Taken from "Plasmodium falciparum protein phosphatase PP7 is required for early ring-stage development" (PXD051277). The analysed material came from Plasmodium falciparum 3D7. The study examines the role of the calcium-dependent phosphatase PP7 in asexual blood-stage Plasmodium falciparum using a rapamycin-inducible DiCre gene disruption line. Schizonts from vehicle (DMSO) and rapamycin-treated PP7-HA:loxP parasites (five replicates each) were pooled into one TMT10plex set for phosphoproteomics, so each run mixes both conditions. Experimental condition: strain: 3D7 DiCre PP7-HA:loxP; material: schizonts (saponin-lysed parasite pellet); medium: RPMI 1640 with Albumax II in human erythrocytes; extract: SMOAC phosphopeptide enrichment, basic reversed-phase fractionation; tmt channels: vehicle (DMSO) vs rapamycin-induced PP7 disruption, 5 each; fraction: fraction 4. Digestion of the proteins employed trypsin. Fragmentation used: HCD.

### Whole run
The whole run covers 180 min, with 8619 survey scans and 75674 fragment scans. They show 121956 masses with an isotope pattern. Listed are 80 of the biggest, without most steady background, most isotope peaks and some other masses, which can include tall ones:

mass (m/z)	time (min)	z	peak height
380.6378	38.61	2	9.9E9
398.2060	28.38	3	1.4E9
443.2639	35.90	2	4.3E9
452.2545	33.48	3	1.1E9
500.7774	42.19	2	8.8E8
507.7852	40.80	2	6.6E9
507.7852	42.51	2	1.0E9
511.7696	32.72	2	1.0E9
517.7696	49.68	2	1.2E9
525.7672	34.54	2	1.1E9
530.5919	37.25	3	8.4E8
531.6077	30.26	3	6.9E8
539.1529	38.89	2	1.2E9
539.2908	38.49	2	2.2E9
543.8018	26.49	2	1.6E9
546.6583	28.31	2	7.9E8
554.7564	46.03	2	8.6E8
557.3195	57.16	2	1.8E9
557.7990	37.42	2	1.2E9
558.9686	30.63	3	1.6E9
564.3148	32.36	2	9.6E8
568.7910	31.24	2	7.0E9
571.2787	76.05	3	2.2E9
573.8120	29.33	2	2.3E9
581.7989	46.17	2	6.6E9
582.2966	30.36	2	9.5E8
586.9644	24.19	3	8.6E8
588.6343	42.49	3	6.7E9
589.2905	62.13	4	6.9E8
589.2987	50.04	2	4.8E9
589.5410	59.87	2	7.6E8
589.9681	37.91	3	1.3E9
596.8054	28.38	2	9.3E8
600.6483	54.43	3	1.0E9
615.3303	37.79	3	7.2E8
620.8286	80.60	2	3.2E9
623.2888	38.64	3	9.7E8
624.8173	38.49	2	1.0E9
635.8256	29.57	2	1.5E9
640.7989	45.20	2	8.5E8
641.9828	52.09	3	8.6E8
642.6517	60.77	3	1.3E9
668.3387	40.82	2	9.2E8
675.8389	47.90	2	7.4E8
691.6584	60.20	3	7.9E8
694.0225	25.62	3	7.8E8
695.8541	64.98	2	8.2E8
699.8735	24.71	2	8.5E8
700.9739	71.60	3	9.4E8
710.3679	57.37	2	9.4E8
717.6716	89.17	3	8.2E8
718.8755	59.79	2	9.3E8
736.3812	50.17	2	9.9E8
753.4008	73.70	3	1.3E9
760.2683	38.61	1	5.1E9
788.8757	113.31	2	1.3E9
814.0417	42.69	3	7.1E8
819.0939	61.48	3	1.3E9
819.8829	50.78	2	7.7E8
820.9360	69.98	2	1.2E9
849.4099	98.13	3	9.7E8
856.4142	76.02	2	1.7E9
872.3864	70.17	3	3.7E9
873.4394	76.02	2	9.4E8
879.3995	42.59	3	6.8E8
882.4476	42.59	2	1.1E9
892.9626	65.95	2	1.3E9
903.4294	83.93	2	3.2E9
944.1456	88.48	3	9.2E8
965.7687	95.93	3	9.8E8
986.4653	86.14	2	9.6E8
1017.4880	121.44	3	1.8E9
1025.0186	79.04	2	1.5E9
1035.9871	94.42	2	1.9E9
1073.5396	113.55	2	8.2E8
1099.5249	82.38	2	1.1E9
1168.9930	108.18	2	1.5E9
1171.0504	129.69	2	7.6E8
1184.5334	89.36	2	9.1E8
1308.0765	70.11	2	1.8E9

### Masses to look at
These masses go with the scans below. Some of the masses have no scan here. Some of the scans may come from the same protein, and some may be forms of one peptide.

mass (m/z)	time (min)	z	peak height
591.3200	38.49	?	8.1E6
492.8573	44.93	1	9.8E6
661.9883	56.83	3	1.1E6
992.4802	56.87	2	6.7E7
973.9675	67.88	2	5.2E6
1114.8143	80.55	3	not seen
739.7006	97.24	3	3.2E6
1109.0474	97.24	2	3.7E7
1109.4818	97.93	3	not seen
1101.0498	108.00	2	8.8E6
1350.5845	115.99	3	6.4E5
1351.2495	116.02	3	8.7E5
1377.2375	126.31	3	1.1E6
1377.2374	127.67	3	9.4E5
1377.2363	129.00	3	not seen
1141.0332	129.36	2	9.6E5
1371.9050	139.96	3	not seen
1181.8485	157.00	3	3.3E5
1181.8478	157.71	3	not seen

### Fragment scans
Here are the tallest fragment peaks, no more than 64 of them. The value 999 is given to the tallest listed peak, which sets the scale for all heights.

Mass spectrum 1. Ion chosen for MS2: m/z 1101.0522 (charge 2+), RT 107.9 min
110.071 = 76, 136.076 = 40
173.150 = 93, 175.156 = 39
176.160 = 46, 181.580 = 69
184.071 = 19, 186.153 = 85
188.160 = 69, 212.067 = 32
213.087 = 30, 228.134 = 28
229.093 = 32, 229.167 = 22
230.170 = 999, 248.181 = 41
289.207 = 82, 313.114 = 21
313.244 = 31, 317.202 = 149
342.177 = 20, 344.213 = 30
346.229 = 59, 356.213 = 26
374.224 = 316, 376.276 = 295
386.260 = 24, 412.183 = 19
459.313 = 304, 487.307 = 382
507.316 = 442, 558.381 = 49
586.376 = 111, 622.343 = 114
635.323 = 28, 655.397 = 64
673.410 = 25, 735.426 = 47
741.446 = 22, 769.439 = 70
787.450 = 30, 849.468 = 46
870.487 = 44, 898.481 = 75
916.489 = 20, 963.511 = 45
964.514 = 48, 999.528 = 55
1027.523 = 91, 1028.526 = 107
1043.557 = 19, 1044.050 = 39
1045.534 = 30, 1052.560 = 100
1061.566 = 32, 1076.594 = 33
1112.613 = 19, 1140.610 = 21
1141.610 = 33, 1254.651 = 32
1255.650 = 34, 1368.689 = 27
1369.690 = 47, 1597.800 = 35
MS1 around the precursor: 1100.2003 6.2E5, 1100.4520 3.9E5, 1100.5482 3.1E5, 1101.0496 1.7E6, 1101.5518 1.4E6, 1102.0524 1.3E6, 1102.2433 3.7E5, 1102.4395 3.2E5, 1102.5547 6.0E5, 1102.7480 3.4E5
Identified fragments: y1 +K(tmt) = 376.276, y2 +M = 507.316, y3 +D = 622.343, y4 +L = 735.426, y5 +N = 849.468, y6 +N = 963.511, y7 +L = 1076.594, b1 +(tmt)-S = 317.202, b2 +G = 374.224, b3 +L = 487.307, b4 +V = 586.376, b2-H2O = 356.213, b5-H3PO4 = 655.397, b6-H3PO4 = 769.439, b7-H3PO4 = 898.481, b8-H3PO4 = 1027.523, b9-H3PO4 = 1140.610, b10-H3PO4 = 1254.651, b11-H3PO4 = 1368.689, a1 = 289.207, a2 = 346.229, a3 = 459.313, a4 = 558.381, int. LN = 228.134, int. NN = 229.093, int. LNN = 342.177, cleaved tag = 230.170, y6 13C = 964.514, b8-H3PO4 13C = 1028.526, b10-H3PO4 13C = 1255.650
Leading candidate: (tmt)-SGLVS(ph)NEELNNLDMK(tmt)
Confidence in the match: 0.99
Protein: AP2 domain transcription factor, putative (PF3D7_1107800, Q8IIS4)

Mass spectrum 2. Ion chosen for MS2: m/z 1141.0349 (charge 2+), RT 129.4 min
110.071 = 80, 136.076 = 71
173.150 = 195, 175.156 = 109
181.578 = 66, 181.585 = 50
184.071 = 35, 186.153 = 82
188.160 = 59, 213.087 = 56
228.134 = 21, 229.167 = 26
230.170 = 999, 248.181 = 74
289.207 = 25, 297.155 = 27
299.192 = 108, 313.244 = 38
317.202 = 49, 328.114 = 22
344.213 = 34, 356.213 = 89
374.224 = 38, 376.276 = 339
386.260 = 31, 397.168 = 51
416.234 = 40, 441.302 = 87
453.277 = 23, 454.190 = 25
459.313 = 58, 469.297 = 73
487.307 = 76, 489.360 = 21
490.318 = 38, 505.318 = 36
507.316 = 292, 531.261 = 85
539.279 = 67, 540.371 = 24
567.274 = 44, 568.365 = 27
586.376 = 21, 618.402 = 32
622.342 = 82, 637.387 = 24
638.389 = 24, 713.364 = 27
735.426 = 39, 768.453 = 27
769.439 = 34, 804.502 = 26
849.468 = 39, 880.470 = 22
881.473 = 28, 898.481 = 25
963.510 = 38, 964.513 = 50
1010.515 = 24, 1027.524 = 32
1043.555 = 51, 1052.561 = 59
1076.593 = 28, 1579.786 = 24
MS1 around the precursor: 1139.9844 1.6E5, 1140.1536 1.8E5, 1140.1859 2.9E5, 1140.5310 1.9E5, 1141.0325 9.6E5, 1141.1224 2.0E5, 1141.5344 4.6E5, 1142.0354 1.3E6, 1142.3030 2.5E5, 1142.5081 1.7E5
Against scan 1, this peptide measures about 79.97 Da heavier. Shared peaks include that scan's y1, y2, y3, y4, y5, y6 and y7. Shifted by that mass: that scan's b1 to 397.168, b2 to 454.190, b3 to 567.274.
Identified fragments: y1 +K(tmt) = 376.276, y2 +M = 507.316, y3 +D = 622.342, y4 +L = 735.426, y5 +N = 849.468, y6 +N = 963.510, y7 +L = 1076.593, b1 +(tmt)-S(ph) = 397.168, b2 +G = 454.190, b3 +L = 567.274, b2-H3PO4 = 356.213, b3-H3PO4 = 469.297, b4-H3PO4 = 568.365, a3 = 539.279, cleaved tag = 230.170
Leading candidate: (tmt)-S(ph)GLVS(ph)NEELNNLDMK(tmt)
Confidence in the match: 0.99
Protein: AP2 domain transcription factor, putative (PF3D7_1107800, Q8IIS4)

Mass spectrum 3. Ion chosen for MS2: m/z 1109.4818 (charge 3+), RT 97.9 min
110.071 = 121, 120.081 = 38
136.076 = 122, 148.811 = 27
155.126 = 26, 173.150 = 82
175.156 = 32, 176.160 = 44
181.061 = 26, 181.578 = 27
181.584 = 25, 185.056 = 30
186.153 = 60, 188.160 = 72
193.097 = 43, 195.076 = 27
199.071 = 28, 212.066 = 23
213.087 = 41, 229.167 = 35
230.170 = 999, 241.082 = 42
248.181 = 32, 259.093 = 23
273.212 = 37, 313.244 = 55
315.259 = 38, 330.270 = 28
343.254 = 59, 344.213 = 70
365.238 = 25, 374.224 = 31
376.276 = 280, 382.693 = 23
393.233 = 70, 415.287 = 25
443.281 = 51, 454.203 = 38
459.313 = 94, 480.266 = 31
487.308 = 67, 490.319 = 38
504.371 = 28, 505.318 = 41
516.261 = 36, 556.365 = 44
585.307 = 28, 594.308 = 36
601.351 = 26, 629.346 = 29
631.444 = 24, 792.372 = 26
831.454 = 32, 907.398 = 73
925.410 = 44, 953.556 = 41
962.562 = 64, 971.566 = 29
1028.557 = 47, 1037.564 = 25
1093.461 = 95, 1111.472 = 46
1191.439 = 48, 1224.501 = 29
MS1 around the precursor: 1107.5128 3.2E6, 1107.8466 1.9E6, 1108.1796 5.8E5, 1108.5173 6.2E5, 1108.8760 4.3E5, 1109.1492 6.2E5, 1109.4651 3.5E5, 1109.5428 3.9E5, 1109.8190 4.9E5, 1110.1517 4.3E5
Identified fragments: y1 +K(tmt) = 376.276, y2 +E = 505.318, b1 +(tmt)-Y = 393.233, b2 +S = 480.266, b3 +N = 594.308, b8 = 1191.439, y2-H2O = 487.308, y3-H2O = 601.351, b5-H3PO4 = 792.372, b6-H3PO4 = 907.398, b8-H3PO4 = 1093.461, a1 = 365.238, F immonium = 120.081, Y immonium = 136.076, cleaved tag = 230.170
Leading candidate: (tmt)-YSNS(ph)EDADM(ox)VGYESANIEFEMNEK(tmt)
Confidence in the match: 0.55
Alternative assignments: (tmt)-YSNSEDADM(ox)VGYES(ph)ANIEFEMNEK(tmt) (prob. 0.15); (tmt)-YSNSEDADMVGY(ph)ESANIEFEM(ox)NEK(tmt) (prob. 0.10); (tmt)-YSNSEDADM(ox)VGY(ph)ESANIEFEMNEK(tmt) (prob. 0.10)
Same sequence; the site is what is uncertain.
Protein: AP2 domain transcription factor, putative (PF3D7_1107800, Q8IIS4)

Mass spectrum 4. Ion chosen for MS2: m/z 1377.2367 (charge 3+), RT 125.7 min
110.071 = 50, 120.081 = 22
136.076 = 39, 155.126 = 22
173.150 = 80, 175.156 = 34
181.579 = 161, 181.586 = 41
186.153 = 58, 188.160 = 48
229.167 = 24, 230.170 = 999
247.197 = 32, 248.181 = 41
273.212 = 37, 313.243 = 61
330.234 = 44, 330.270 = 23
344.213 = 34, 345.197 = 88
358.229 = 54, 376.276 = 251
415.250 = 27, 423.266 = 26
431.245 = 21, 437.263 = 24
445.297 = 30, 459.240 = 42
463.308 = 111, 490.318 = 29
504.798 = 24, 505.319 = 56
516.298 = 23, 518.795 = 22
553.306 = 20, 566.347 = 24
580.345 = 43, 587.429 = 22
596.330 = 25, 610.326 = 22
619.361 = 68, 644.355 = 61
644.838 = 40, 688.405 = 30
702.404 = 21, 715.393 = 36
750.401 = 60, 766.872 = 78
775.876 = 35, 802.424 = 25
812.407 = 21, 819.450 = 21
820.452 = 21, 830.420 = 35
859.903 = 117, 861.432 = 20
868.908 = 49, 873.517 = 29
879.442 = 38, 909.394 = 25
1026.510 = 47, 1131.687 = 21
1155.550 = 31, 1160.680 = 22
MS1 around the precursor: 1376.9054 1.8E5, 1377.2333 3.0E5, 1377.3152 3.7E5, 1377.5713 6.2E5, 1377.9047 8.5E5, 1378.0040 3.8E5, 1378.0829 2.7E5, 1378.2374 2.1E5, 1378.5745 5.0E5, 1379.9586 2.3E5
Identified fragments: y1 +K(tmt) = 376.276, y2 +E = 505.319, y3 +N = 619.361, y4 +M = 750.401, y5 +E = 879.442, y6 +F = 1026.510, y7 +E = 1155.550, b1 +(tmt)-D = 345.197, b2 +N = 459.240, b4 +GK(tmt) = 873.517, b4^2 = 437.263, b5^2 +Y = 518.795, y5-H2O = 861.432, b6-H3PO4^2 = 553.306, b7-H3PO4^2 = 610.326, b10-H3PO4^2 = 775.876, b12-H3PO4^2 = 868.908, a2 = 431.245, F immonium = 120.081, Y immonium = 136.076, cleaved tag = 230.170
Leading candidate: (tmt)-DNGK(tmt)YS(ph)NSEDADM(ox)VGY(ph)ES(ph)ANIEFEMNEK(tmt)
Confidence in the match: 0.90
Alternative assignments: (tmt)-DNGK(tmt)YSNS(ph)EDADM(ox)VGY(ph)ES(ph)ANIEFEMNEK(tmt) (prob. 0.05)
Same sequence; the site is what is uncertain.
Protein: AP2 domain transcription factor, putative (PF3D7_1107800, Q8IIS4)

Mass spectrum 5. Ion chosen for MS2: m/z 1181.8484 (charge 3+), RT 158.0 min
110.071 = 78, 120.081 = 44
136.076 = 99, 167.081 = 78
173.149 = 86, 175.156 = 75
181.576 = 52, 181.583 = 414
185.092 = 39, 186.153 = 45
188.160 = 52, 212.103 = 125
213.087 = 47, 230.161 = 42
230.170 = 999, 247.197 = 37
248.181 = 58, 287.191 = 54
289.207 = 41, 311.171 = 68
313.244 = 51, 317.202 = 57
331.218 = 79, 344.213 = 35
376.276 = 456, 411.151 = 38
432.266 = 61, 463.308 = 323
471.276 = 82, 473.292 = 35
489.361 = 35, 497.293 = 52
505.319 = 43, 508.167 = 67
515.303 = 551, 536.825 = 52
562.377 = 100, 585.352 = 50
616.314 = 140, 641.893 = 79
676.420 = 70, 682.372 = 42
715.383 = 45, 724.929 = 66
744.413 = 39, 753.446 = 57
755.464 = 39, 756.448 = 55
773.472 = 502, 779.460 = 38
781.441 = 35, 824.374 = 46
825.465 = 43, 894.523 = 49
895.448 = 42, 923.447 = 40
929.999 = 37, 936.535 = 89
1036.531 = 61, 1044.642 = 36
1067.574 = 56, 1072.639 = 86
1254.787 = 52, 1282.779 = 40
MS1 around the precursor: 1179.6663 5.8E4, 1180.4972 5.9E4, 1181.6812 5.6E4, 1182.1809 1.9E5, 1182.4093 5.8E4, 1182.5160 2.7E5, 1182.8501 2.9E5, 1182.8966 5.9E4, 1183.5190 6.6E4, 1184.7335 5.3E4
Identified fragments: nothing assigned
Leading candidate: no peptide assigned

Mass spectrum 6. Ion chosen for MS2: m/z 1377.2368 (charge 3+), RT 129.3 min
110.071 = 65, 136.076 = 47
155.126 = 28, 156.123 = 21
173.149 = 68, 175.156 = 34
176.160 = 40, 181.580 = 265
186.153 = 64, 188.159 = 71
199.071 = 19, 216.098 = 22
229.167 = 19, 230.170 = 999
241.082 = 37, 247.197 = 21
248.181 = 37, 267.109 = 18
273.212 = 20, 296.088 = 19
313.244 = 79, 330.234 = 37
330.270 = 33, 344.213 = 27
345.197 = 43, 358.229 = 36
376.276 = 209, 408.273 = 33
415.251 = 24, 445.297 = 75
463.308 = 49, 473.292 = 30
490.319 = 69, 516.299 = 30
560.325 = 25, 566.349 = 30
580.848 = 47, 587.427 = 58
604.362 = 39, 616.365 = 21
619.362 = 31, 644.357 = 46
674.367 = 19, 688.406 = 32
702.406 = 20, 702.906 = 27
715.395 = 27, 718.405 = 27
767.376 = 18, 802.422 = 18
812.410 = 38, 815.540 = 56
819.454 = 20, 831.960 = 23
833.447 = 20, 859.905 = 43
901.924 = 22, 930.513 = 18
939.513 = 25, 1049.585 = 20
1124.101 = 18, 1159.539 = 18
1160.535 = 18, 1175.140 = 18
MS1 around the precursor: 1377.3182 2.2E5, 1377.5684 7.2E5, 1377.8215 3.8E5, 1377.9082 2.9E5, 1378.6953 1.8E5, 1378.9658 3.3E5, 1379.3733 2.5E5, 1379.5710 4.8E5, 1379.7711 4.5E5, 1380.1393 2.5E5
Identified fragments: y1 +K(tmt) = 376.276, y3 +NE = 619.362, b1 +(tmt)-D = 345.197, Y immonium = 136.076, cleaved tag = 230.170
Leading candidate: (tmt)-DNGK(tmt)YS(ph)NS(ph)EDADM(ox)VGYES(ph)ANIEFEMNEK(tmt)
Confidence in the match: 0.10
Alternative assignments: (tmt)-DNGK(tmt)Y(ph)S(ph)NS(ph)EDADMVGYESANIEFEM(ox)NEK(tmt) (prob. 0.10); (tmt)-DNGK(tmt)Y(ph)S(ph)NSEDADM(ox)VGYES(ph)ANIEFEMNEK(tmt) (prob. 0.05); (tmt)-DNGK(tmt)Y(ph)SNS(ph)EDADM(ox)VGYES(ph)ANIEFEMNEK(tmt) (prob. 0.05); another sequence or form (prob. 0.70)
Same sequence; the site is what is uncertain.
Protein: AP2 domain transcription factor, putative (PF3D7_1107800, Q8IIS4), if the peptide is right

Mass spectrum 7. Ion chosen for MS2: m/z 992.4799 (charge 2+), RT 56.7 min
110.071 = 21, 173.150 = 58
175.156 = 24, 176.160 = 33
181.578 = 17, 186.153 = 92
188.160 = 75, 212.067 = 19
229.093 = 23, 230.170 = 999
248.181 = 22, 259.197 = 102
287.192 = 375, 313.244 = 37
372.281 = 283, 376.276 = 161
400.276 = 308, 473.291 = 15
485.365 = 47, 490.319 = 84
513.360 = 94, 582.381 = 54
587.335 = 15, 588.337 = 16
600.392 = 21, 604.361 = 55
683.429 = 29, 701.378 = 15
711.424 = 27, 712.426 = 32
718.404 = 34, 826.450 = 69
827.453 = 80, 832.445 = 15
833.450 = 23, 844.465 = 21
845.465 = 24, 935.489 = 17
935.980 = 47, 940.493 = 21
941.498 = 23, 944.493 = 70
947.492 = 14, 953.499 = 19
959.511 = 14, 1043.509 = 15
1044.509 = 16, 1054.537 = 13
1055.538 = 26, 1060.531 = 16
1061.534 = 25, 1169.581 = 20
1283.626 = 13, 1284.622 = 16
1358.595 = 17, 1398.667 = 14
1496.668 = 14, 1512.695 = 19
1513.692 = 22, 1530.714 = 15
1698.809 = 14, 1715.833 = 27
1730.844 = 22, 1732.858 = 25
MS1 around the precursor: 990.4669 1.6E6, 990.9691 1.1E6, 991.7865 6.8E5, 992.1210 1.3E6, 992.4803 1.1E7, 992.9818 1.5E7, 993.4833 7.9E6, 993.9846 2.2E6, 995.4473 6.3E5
Identified fragments: y1 +K(tmt) = 376.276, y2 +N = 490.319, y3 +N = 604.361, y4 +N = 718.404, y5 +N = 832.445, y7 +NN = 1060.531, b1 +(tmt)-G = 287.192, b2 +L = 400.276, b3 +I = 513.360, y2-NH3 = 473.291, y3-NH3 = 587.335, y4-NH3 = 701.378, y7-NH3 = 1043.509, b4-H3PO4 = 582.381, b5-H3PO4 = 711.424, b6-H3PO4 = 826.450, b7-H3PO4 = 940.493, b8-H3PO4 = 1054.537, a1 = 259.197, a2 = 372.281, a3 = 485.365, int. NN = 229.093, cleaved tag = 230.170, b7-H3PO4 13C = 941.498, y7-NH3 13C = 1044.509
Leading candidate: (tmt)-GLIS(ph)EDNNNNNNK(tmt)
Confidence in the match: 0.99
Protein: AP2 domain transcription factor, putative (PF3D7_1107800, Q8IIS4)

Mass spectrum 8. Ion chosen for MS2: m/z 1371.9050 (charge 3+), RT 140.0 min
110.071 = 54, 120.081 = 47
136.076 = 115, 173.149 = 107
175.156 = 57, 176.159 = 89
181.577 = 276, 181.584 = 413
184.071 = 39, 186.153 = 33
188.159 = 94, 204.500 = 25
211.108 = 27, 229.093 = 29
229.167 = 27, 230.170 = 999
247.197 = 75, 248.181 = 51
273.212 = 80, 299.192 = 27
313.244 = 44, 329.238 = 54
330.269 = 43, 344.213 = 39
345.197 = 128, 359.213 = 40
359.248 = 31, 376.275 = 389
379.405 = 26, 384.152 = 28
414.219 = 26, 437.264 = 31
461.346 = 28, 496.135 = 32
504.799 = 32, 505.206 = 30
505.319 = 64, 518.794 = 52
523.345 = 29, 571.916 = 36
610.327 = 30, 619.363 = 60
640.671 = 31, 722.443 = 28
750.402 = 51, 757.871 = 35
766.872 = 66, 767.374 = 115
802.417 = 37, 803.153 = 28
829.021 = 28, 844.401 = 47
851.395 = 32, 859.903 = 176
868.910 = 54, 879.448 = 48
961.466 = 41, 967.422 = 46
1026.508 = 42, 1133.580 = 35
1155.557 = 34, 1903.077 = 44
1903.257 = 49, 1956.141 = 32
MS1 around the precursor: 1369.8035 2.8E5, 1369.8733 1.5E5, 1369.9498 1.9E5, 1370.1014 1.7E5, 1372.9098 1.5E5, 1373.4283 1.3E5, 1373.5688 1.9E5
Relative to scan 4, this peptide measures about 16.00 Da lighter. Recurring here: that scan's b5^2, y1, y2, y3, y4, y5, y6 and y7.
Identified fragments: y1 +K(tmt) = 376.275, y2 +E = 505.319, y3 +N = 619.363, y4 +M = 750.402, y5 +E = 879.448, y6 +F = 1026.508, y7 +E = 1155.557, b1 +(tmt)-D = 345.197, b4^2 +NGK(tmt) = 437.264, b5^2 +Y = 518.794, y1-NH3 = 359.248, b7-H3PO4^2 = 610.327, b12-H3PO4^2 = 868.910, F immonium = 120.081, Y immonium = 136.076, cleaved tag = 230.170
Leading candidate: (tmt)-DNGK(tmt)YS(ph)NSEDADMVGY(ph)ES(ph)ANIEFEMNEK(tmt)
Confidence in the match: 0.65
Alternative assignments: (tmt)-DNGK(tmt)YSNS(ph)EDADMVGY(ph)ES(ph)ANIEFEMNEK(tmt) (prob. 0.10); (tmt)-DNGK(tmt)YS(ph)NS(ph)EDADMVGYES(ph)ANIEFEMNEK(tmt) (prob. 0.10); another sequence or form (prob. 0.15)
Same sequence; the site is what is uncertain.
Protein: AP2 domain transcription factor, putative (PF3D7_1107800, Q8IIS4)

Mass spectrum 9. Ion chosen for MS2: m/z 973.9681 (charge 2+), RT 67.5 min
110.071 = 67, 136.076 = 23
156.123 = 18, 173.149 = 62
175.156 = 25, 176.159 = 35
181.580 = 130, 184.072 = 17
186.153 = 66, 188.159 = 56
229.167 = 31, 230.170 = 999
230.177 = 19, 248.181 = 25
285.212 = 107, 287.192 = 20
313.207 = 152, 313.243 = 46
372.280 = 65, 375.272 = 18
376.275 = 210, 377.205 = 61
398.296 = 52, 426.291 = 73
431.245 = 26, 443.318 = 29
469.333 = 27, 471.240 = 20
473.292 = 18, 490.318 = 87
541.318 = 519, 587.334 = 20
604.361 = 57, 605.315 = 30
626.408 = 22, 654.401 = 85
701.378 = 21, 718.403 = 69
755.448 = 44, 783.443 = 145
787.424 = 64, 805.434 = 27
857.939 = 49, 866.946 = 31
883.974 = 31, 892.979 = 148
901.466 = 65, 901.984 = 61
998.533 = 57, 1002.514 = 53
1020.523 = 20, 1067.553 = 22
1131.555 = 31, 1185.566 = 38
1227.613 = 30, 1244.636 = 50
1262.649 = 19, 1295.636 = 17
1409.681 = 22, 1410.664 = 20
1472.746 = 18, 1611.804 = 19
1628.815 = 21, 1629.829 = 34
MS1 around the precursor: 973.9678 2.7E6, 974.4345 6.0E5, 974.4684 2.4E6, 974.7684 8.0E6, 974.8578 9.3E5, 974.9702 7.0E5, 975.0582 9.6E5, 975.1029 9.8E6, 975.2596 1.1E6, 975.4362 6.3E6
Identified fragments: y1 +K(tmt) = 376.275, y2 +N = 490.318, y3 +N = 604.361, b1 +(tmt)-M(ox) = 377.205, b3 +LD = 605.315, b4 +L = 718.403, y2-NH3 = 473.292, y3-NH3 = 587.334, y4-NH3 = 701.378, y5-H3PO4 = 787.424, y6-H3PO4 = 901.466, y7-H3PO4 = 1002.514, y9-H3PO4 = 1244.636, y11-H3PO4 = 1472.746, b2-CH4SO = 426.291, b3-CH4SO = 541.318, b4-CH4SO = 654.401, b5-CH4SO = 783.443, b7-CH4SO = 998.533, b8-H3PO4 = 1131.555, cleaved tag = 230.170
Leading candidate: (tmt)-M(ox)LDLETNS(ph)NNNK(tmt)
Confidence in the match: 0.80
Alternative assignments: (tmt)-M(ox)LDLET(ph)NSNNNK(tmt) (prob. 0.20)
Same sequence; the site is what is uncertain.
Protein: AP2 domain transcription factor, putative (PF3D7_1107800, Q8IIS4)

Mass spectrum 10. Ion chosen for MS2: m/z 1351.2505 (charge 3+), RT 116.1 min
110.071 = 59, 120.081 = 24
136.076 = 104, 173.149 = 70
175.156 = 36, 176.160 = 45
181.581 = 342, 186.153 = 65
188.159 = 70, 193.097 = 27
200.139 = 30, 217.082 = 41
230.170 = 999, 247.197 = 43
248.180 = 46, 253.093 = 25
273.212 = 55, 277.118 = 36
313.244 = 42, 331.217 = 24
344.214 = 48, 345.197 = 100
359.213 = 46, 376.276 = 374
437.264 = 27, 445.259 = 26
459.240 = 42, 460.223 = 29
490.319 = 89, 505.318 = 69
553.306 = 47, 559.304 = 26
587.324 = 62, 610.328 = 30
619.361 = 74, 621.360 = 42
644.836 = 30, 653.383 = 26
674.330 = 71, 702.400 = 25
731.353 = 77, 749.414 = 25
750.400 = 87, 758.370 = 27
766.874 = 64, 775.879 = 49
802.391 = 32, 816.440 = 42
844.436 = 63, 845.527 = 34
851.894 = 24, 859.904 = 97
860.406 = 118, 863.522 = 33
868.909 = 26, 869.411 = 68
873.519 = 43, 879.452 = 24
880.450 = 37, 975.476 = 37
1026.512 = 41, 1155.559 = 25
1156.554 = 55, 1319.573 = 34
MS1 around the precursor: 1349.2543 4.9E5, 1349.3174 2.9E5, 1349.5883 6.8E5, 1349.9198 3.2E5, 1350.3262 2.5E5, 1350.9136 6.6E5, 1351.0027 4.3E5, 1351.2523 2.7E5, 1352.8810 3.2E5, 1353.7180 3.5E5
Identified fragments: y1 +K(tmt) = 376.276, y2 +E = 505.318, y3 +N = 619.361, y4 +M = 750.400, y5 +E = 879.452, y6 +F = 1026.512, y7 +E = 1155.559, b1 +(tmt)-D = 345.197, b2 +N = 459.240, b4 +GK(tmt) = 873.519, b4^2 = 437.264, b6-H3PO4^2 = 553.306, b7-H3PO4^2 = 610.328, b10-H3PO4^2 = 775.879, b12-H3PO4^2 = 868.909, a4 = 845.527, F immonium = 120.081, Y immonium = 136.076, cleaved tag = 230.170, b12-H3PO4^2 13C = 869.411, y5 13C = 880.450, y7 13C = 1156.554
Leading candidate: (tmt)-DNGK(tmt)YS(ph)NSEDADM(ox)VGYES(ph)ANIEFEMNEK(tmt) with an M+2 precursor
Confidence in the match: 0.60
Alternative assignments: (tmt)-DNGK(tmt)YS(ph)NSEDADM(ox)VGY(ph)ESANIEFEMNEK(tmt) with an M+2 precursor (prob. 0.30)
Same sequence; the site is what is uncertain.
Protein: AP2 domain transcription factor, putative (PF3D7_1107800, Q8IIS4)

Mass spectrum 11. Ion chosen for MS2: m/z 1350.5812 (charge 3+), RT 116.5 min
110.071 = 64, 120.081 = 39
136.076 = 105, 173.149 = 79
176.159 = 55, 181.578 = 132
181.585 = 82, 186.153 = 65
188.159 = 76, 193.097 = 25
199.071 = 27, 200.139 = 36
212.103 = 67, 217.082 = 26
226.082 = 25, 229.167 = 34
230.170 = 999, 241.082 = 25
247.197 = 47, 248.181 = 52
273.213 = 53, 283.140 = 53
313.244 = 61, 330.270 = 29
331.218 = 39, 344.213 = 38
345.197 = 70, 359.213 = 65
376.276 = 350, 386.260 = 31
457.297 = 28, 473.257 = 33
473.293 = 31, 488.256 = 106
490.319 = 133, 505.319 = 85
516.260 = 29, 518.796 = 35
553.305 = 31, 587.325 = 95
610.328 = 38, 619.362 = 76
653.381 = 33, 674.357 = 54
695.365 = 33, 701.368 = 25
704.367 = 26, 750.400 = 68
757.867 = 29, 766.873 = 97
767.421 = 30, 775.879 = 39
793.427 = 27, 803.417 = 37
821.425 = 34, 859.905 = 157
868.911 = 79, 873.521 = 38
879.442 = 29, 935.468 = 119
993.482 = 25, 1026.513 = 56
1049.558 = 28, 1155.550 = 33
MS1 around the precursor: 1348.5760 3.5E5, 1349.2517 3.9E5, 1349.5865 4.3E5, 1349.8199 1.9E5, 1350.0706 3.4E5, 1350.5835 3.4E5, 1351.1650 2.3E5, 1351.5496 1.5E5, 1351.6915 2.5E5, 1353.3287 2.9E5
Relative to scan 4, the neutral mass is about 79.97 Da lighter. Recurring here: that scan's b5^2, y1, y2, y3, y4, y5, y6 and y7.
Identified fragments: y1 +K(tmt) = 376.276, y2 +E = 505.319, y3 +N = 619.362, y4 +M = 750.400, y5 +E = 879.442, y6 +F = 1026.513, y7 +E = 1155.550, b1 +(tmt)-D = 345.197, b3 +NG = 516.260, b4 +K(tmt) = 873.521, b5^2 +Y = 518.796, b6-H3PO4^2 = 553.305, b7-H3PO4^2 = 610.328, b10-H3PO4^2 = 775.879, b12-H3PO4^2 = 868.911, F immonium = 120.081, Y immonium = 136.076, cleaved tag = 230.170
Leading candidate: (tmt)-DNGK(tmt)YS(ph)NSEDADM(ox)VGYES(ph)ANIEFEMNEK(tmt)
Confidence in the match: 0.60
Alternative assignments: (tmt)-DNGK(tmt)YS(ph)NSEDADM(ox)VGY(ph)ESANIEFEMNEK(tmt) (prob. 0.30)
Same sequence; the site is what is uncertain.
Protein: AP2 domain transcription factor, putative (PF3D7_1107800, Q8IIS4)

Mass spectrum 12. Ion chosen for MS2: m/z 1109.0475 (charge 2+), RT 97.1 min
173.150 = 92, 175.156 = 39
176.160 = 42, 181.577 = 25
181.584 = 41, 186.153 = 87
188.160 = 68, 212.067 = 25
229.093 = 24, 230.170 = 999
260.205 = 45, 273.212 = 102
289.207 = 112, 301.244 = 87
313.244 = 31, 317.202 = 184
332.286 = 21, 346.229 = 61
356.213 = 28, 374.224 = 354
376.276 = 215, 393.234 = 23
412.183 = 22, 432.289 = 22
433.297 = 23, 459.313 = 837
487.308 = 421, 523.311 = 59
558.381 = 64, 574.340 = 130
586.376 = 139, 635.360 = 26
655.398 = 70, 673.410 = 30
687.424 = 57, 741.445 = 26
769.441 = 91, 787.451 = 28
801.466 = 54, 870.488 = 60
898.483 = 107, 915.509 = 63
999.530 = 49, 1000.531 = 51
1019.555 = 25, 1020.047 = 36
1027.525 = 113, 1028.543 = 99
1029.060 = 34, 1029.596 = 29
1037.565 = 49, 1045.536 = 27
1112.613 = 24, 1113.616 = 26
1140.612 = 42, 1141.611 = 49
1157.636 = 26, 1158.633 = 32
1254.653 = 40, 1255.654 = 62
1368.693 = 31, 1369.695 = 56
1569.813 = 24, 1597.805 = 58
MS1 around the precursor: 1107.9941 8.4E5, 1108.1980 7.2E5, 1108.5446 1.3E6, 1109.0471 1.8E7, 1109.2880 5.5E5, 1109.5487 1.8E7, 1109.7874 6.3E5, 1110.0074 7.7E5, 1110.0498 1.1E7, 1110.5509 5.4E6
Relative to scan 1, this peptide measures about 15.99 Da heavier. Shared peaks include scan 1's b1, b2, b3, b4 and y1. Moved by the same mass: that scan's y2 to 523.311.
Identified fragments: y1 +K(tmt) = 376.276, y2 +M(ox) = 523.311, b1 +(tmt)-S = 317.202, b2 +G = 374.224, b3 +L = 487.308, b4 +V = 586.376, y3-CH4SO = 574.340, y4-CH4SO = 687.424, y5-CH4SO = 801.466, y6-CH4SO = 915.509, y8-CH4SO = 1157.636, b2-H2O = 356.213, b5-H3PO4 = 655.398, b6-H3PO4 = 769.441, b7-H3PO4 = 898.483, b8-H3PO4 = 1027.525, b9-H3PO4 = 1140.612, b10-H3PO4 = 1254.653, b11-H3PO4 = 1368.693, a1 = 289.207, a2 = 346.229, a3 = 459.313, a4 = 558.381, int. NN = 229.093, cleaved tag = 230.170, b9-H3PO4 13C = 1141.611, y8-CH4SO 13C = 1158.633
Leading candidate: (tmt)-SGLVS(ph)NEELNNLDM(ox)K(tmt)
Confidence in the match: 0.99
Protein: AP2 domain transcription factor, putative (PF3D7_1107800, Q8IIS4)

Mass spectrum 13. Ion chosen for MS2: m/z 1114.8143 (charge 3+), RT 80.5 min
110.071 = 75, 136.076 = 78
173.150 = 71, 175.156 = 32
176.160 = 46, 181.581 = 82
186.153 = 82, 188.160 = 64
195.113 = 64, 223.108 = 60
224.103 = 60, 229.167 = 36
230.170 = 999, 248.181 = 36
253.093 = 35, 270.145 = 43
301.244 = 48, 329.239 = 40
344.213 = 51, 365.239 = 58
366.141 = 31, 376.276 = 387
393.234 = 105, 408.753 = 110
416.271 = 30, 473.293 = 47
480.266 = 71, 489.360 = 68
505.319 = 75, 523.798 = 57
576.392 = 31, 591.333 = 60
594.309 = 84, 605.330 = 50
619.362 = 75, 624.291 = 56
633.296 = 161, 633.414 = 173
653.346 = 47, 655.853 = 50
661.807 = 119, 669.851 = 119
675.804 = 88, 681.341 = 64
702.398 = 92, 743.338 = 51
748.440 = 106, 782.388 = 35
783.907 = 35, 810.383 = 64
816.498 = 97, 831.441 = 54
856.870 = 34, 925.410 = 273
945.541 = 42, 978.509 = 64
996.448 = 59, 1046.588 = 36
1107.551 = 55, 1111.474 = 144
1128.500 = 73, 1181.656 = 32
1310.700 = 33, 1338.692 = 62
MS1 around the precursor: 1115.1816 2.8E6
Identified fragments: y1 +K(tmt) = 376.276, y2 +E = 505.319, y3 +N = 619.362, b1 +(tmt)-Y = 393.234, b2 +S = 480.266, b3 +N = 594.309, b4 +S = 681.341, b5 +E = 810.383, b6 +D = 925.410, b7 +A = 996.448, b8 +D = 1111.474, y4-CH4SO = 702.398, y5-CH4SO = 831.441, y6-CH4SO = 978.509, y7-CH4SO = 1107.551, a1 = 365.239, a4 = 653.346, a5 = 782.388, Y immonium = 136.076, cleaved tag = 230.170
Leading candidate: (tmt)-YSNSEDADM(ox)VGYES(ph)ANIEFEM(ox)NEK(tmt)
Confidence in the match: 0.50
Alternative assignments: (tmt)-YSNSEDADM(ox)VGY(ph)ESANIEFEM(ox)NEK(tmt) (prob. 0.40)
Same sequence; the site is what is uncertain.
Protein: AP2 domain transcription factor, putative (PF3D7_1107800, Q8IIS4)

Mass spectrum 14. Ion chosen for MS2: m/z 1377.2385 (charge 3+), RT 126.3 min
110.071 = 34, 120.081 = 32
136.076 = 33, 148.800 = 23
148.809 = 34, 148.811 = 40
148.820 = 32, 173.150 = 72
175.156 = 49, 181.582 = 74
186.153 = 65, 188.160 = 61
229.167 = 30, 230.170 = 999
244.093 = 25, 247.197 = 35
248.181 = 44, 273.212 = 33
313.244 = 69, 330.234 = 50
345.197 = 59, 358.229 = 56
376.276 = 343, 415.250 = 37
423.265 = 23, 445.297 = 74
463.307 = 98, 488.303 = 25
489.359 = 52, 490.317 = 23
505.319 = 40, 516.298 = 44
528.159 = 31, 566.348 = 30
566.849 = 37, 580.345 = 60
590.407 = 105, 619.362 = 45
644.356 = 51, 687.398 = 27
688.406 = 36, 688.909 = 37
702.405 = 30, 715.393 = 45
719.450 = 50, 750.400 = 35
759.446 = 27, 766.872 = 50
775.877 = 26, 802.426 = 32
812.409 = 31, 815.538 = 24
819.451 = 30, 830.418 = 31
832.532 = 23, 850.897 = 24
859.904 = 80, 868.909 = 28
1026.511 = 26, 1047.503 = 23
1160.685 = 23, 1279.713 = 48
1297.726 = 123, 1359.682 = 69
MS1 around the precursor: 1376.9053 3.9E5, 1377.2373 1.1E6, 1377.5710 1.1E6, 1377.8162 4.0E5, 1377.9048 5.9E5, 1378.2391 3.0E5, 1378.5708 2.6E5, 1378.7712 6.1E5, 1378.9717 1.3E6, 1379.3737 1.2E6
Identified fragments: y1 +K(tmt) = 376.276, y2 +E = 505.319, y3 +N = 619.362, y4 +M = 750.400, y6 +FE = 1026.511, b1 +(tmt)-D = 345.197, b10-H3PO4^2 = 775.877, b12-H3PO4^2 = 868.909, F immonium = 120.081, Y immonium = 136.076, cleaved tag = 230.170
Leading candidate: (tmt)-DNGK(tmt)YS(ph)NSEDADM(ox)VGY(ph)ES(ph)ANIEFEMNEK(tmt)
Confidence in the match: 0.45
Alternative assignments: (tmt)-DNGK(tmt)YSNS(ph)EDADM(ox)VGY(ph)ES(ph)ANIEFEMNEK(tmt) (prob. 0.35); another sequence or form (prob. 0.20)
Same sequence; the site is what is uncertain.
Protein: AP2 domain transcription factor, putative (PF3D7_1107800, Q8IIS4), if the peptide is right

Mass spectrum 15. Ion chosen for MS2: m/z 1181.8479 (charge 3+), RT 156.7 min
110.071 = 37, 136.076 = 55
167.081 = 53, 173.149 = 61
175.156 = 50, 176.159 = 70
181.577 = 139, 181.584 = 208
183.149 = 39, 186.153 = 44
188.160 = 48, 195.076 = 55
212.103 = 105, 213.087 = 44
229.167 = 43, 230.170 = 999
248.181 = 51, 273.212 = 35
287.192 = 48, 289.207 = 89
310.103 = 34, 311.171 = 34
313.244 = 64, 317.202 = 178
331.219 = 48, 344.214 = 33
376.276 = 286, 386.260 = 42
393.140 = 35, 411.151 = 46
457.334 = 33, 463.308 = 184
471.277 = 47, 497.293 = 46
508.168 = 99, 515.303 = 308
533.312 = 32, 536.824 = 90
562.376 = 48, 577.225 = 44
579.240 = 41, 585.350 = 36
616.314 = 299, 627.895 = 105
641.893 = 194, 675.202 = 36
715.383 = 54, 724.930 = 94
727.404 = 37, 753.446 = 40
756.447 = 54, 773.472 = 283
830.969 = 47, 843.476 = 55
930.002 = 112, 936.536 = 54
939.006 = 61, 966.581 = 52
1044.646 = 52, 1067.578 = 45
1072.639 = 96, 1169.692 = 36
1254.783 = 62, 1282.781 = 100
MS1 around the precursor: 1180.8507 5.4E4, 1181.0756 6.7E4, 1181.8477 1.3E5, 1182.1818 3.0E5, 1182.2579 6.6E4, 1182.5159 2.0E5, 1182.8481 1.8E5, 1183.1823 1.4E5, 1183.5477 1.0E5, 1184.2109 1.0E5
Identified fragments: y1 +K(tmt) = 376.276, y2 +S = 463.308, y3 +V = 562.376, y5 +PN = 773.472, y6 +Y = 936.536, y7 +M = 1067.578, b1 +(tmt)-T = 331.219, b3 +TT = 533.312, b6 +PNV = 843.476, y5-NH3 = 756.447, b3-H2O = 515.303, int. PNV = 311.171, Y immonium = 136.076, cleaved tag = 230.170
Leading candidate: (tmt)-TTTPNVINS(ph)IS(ph)M(ox)ES(ph)MNDGVMYPNVSK(tmt)
Confidence in the match: 0.40
Alternative assignments: (tmt)-TTTPNVINS(ph)IS(ph)MES(ph)M(ox)NDGVMYPNVSK(tmt) (prob. 0.35); another sequence or form (prob. 0.25)
Same sequence; the site is what is uncertain.
Protein: AP2 domain transcription factor, putative (PF3D7_1107800, Q8IIS4), if the peptide is right

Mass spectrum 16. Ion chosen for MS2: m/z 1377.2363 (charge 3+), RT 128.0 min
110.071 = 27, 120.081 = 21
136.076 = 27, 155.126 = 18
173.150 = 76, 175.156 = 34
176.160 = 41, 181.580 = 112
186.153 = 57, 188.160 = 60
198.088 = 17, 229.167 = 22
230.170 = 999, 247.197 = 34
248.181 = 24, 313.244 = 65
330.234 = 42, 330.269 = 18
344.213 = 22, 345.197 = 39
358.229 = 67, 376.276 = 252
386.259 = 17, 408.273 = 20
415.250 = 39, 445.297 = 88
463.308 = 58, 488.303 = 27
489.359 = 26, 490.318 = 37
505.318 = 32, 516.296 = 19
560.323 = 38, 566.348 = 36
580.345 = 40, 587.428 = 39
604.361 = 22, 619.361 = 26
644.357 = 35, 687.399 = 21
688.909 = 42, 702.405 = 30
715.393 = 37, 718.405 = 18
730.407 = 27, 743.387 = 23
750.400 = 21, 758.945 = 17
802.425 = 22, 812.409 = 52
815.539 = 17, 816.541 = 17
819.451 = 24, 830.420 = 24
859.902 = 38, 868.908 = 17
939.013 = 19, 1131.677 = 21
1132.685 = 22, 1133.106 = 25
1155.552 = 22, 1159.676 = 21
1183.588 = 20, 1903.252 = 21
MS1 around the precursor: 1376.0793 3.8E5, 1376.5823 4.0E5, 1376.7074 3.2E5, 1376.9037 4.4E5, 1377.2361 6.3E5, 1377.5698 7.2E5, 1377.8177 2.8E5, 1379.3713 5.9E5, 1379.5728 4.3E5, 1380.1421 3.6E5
Identified fragments: y1 +K(tmt) = 376.276, y2 +E = 505.318, y3 +N = 619.361, y4 +M = 750.400, y7 +EFE = 1155.552, b1 +(tmt)-D = 345.197, b12-H3PO4^2 = 868.908, F immonium = 120.081, Y immonium = 136.076, cleaved tag = 230.170
Leading candidate: (tmt)-DNGK(tmt)YS(ph)NSEDADM(ox)VGY(ph)ES(ph)ANIEFEMNEK(tmt)
Confidence in the match: 0.35
Alternative assignments: (tmt)-DNGK(tmt)YSNS(ph)EDADM(ox)VGY(ph)ES(ph)ANIEFEMNEK(tmt) (prob. 0.25); (tmt)-DNGK(tmt)YS(ph)NS(ph)EDADM(ox)VGYES(ph)ANIEFEMNEK(tmt) (prob. 0.05); (tmt)-DNGK(tmt)Y(ph)S(ph)NSEDADM(ox)VGYES(ph)ANIEFEMNEK(tmt) (prob. 0.05); another sequence or form (prob. 0.30)
Same sequence; the site is what is uncertain.
Protein: AP2 domain transcription factor, putative (PF3D7_1107800, Q8IIS4), if the peptide is right

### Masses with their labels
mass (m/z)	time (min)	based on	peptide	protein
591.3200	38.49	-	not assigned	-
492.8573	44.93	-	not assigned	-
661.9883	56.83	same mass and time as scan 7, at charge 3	(tmt)-GLIS(ph)EDNNNNNNK(tmt)	AP2 domain transcription factor, putative (Q8IIS4)
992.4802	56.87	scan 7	(tmt)-GLIS(ph)EDNNNNNNK(tmt)	AP2 domain transcription factor, putative (Q8IIS4)
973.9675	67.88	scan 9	(tmt)-M(ox)LDLETNS(ph)NNNK(tmt) (site uncertain)	AP2 domain transcription factor, putative (Q8IIS4)
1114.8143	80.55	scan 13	(tmt)-YSNSEDADM(ox)VGYES(ph)ANIEFEM(ox)NEK(tmt) (site uncertain)	AP2 domain transcription factor, putative (Q8IIS4)
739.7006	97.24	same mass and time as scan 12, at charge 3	(tmt)-SGLVS(ph)NEELNNLDM(ox)K(tmt)	AP2 domain transcription factor, putative (Q8IIS4)
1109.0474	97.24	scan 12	(tmt)-SGLVS(ph)NEELNNLDM(ox)K(tmt)	AP2 domain transcription factor, putative (Q8IIS4)
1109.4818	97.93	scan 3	(tmt)-YSNS(ph)EDADM(ox)VGYESANIEFEMNEK(tmt) (site uncertain)	AP2 domain transcription factor, putative (Q8IIS4)
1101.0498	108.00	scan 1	(tmt)-SGLVS(ph)NEELNNLDMK(tmt)	AP2 domain transcription factor, putative (Q8IIS4)
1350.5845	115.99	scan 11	(tmt)-DNGK(tmt)YS(ph)NSEDADM(ox)VGYES(ph)ANIEFEMNEK(tmt) (site uncertain)	AP2 domain transcription factor, putative (Q8IIS4)
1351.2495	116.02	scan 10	(tmt)-DNGK(tmt)YS(ph)NSEDADM(ox)VGYES(ph)ANIEFEMNEK(tmt) with an M+2 precursor (site uncertain)	AP2 domain transcription factor, putative (Q8IIS4)
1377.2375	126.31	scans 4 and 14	(tmt)-DNGK(tmt)YS(ph)NSEDADM(ox)VGY(ph)ES(ph)ANIEFEMNEK(tmt) (site uncertain)	AP2 domain transcription factor, putative (Q8IIS4)
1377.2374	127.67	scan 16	(tmt)-DNGK(tmt)YS(ph)NSEDADM(ox)VGY(ph)ES(ph)ANIEFEMNEK(tmt) (only a guess)	AP2 domain transcription factor, putative (Q8IIS4), if the peptide is right
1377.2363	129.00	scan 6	(tmt)-DNGK(tmt)YS(ph)NS(ph)EDADM(ox)VGYES(ph)ANIEFEMNEK(tmt) (only a guess)	AP2 domain transcription factor, putative (Q8IIS4), if the peptide is right
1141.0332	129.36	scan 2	(tmt)-S(ph)GLVS(ph)NEELNNLDMK(tmt)	AP2 domain transcription factor, putative (Q8IIS4)
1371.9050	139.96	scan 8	(tmt)-DNGK(tmt)YS(ph)NSEDADMVGY(ph)ES(ph)ANIEFEMNEK(tmt) (site uncertain)	AP2 domain transcription factor, putative (Q8IIS4)
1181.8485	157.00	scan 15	(tmt)-TTTPNVINS(ph)IS(ph)M(ox)ES(ph)MNDGVMYPNVSK(tmt) (only a guess)	AP2 domain transcription factor, putative (Q8IIS4), if the peptide is right
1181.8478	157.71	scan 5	not assigned	-

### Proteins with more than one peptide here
- Scans 1, 2, 3, 4, 7, 8, 9, 10, 11, 12 and 13: 5 peptides of AP2 domain transcription factor, putative (PF3D7_1107800, Q8IIS4). These scans cover residues 1-12, 110-137 and 185-212 of its 1828 residues. Scans 6, 14, 15 and 16 may belong here too.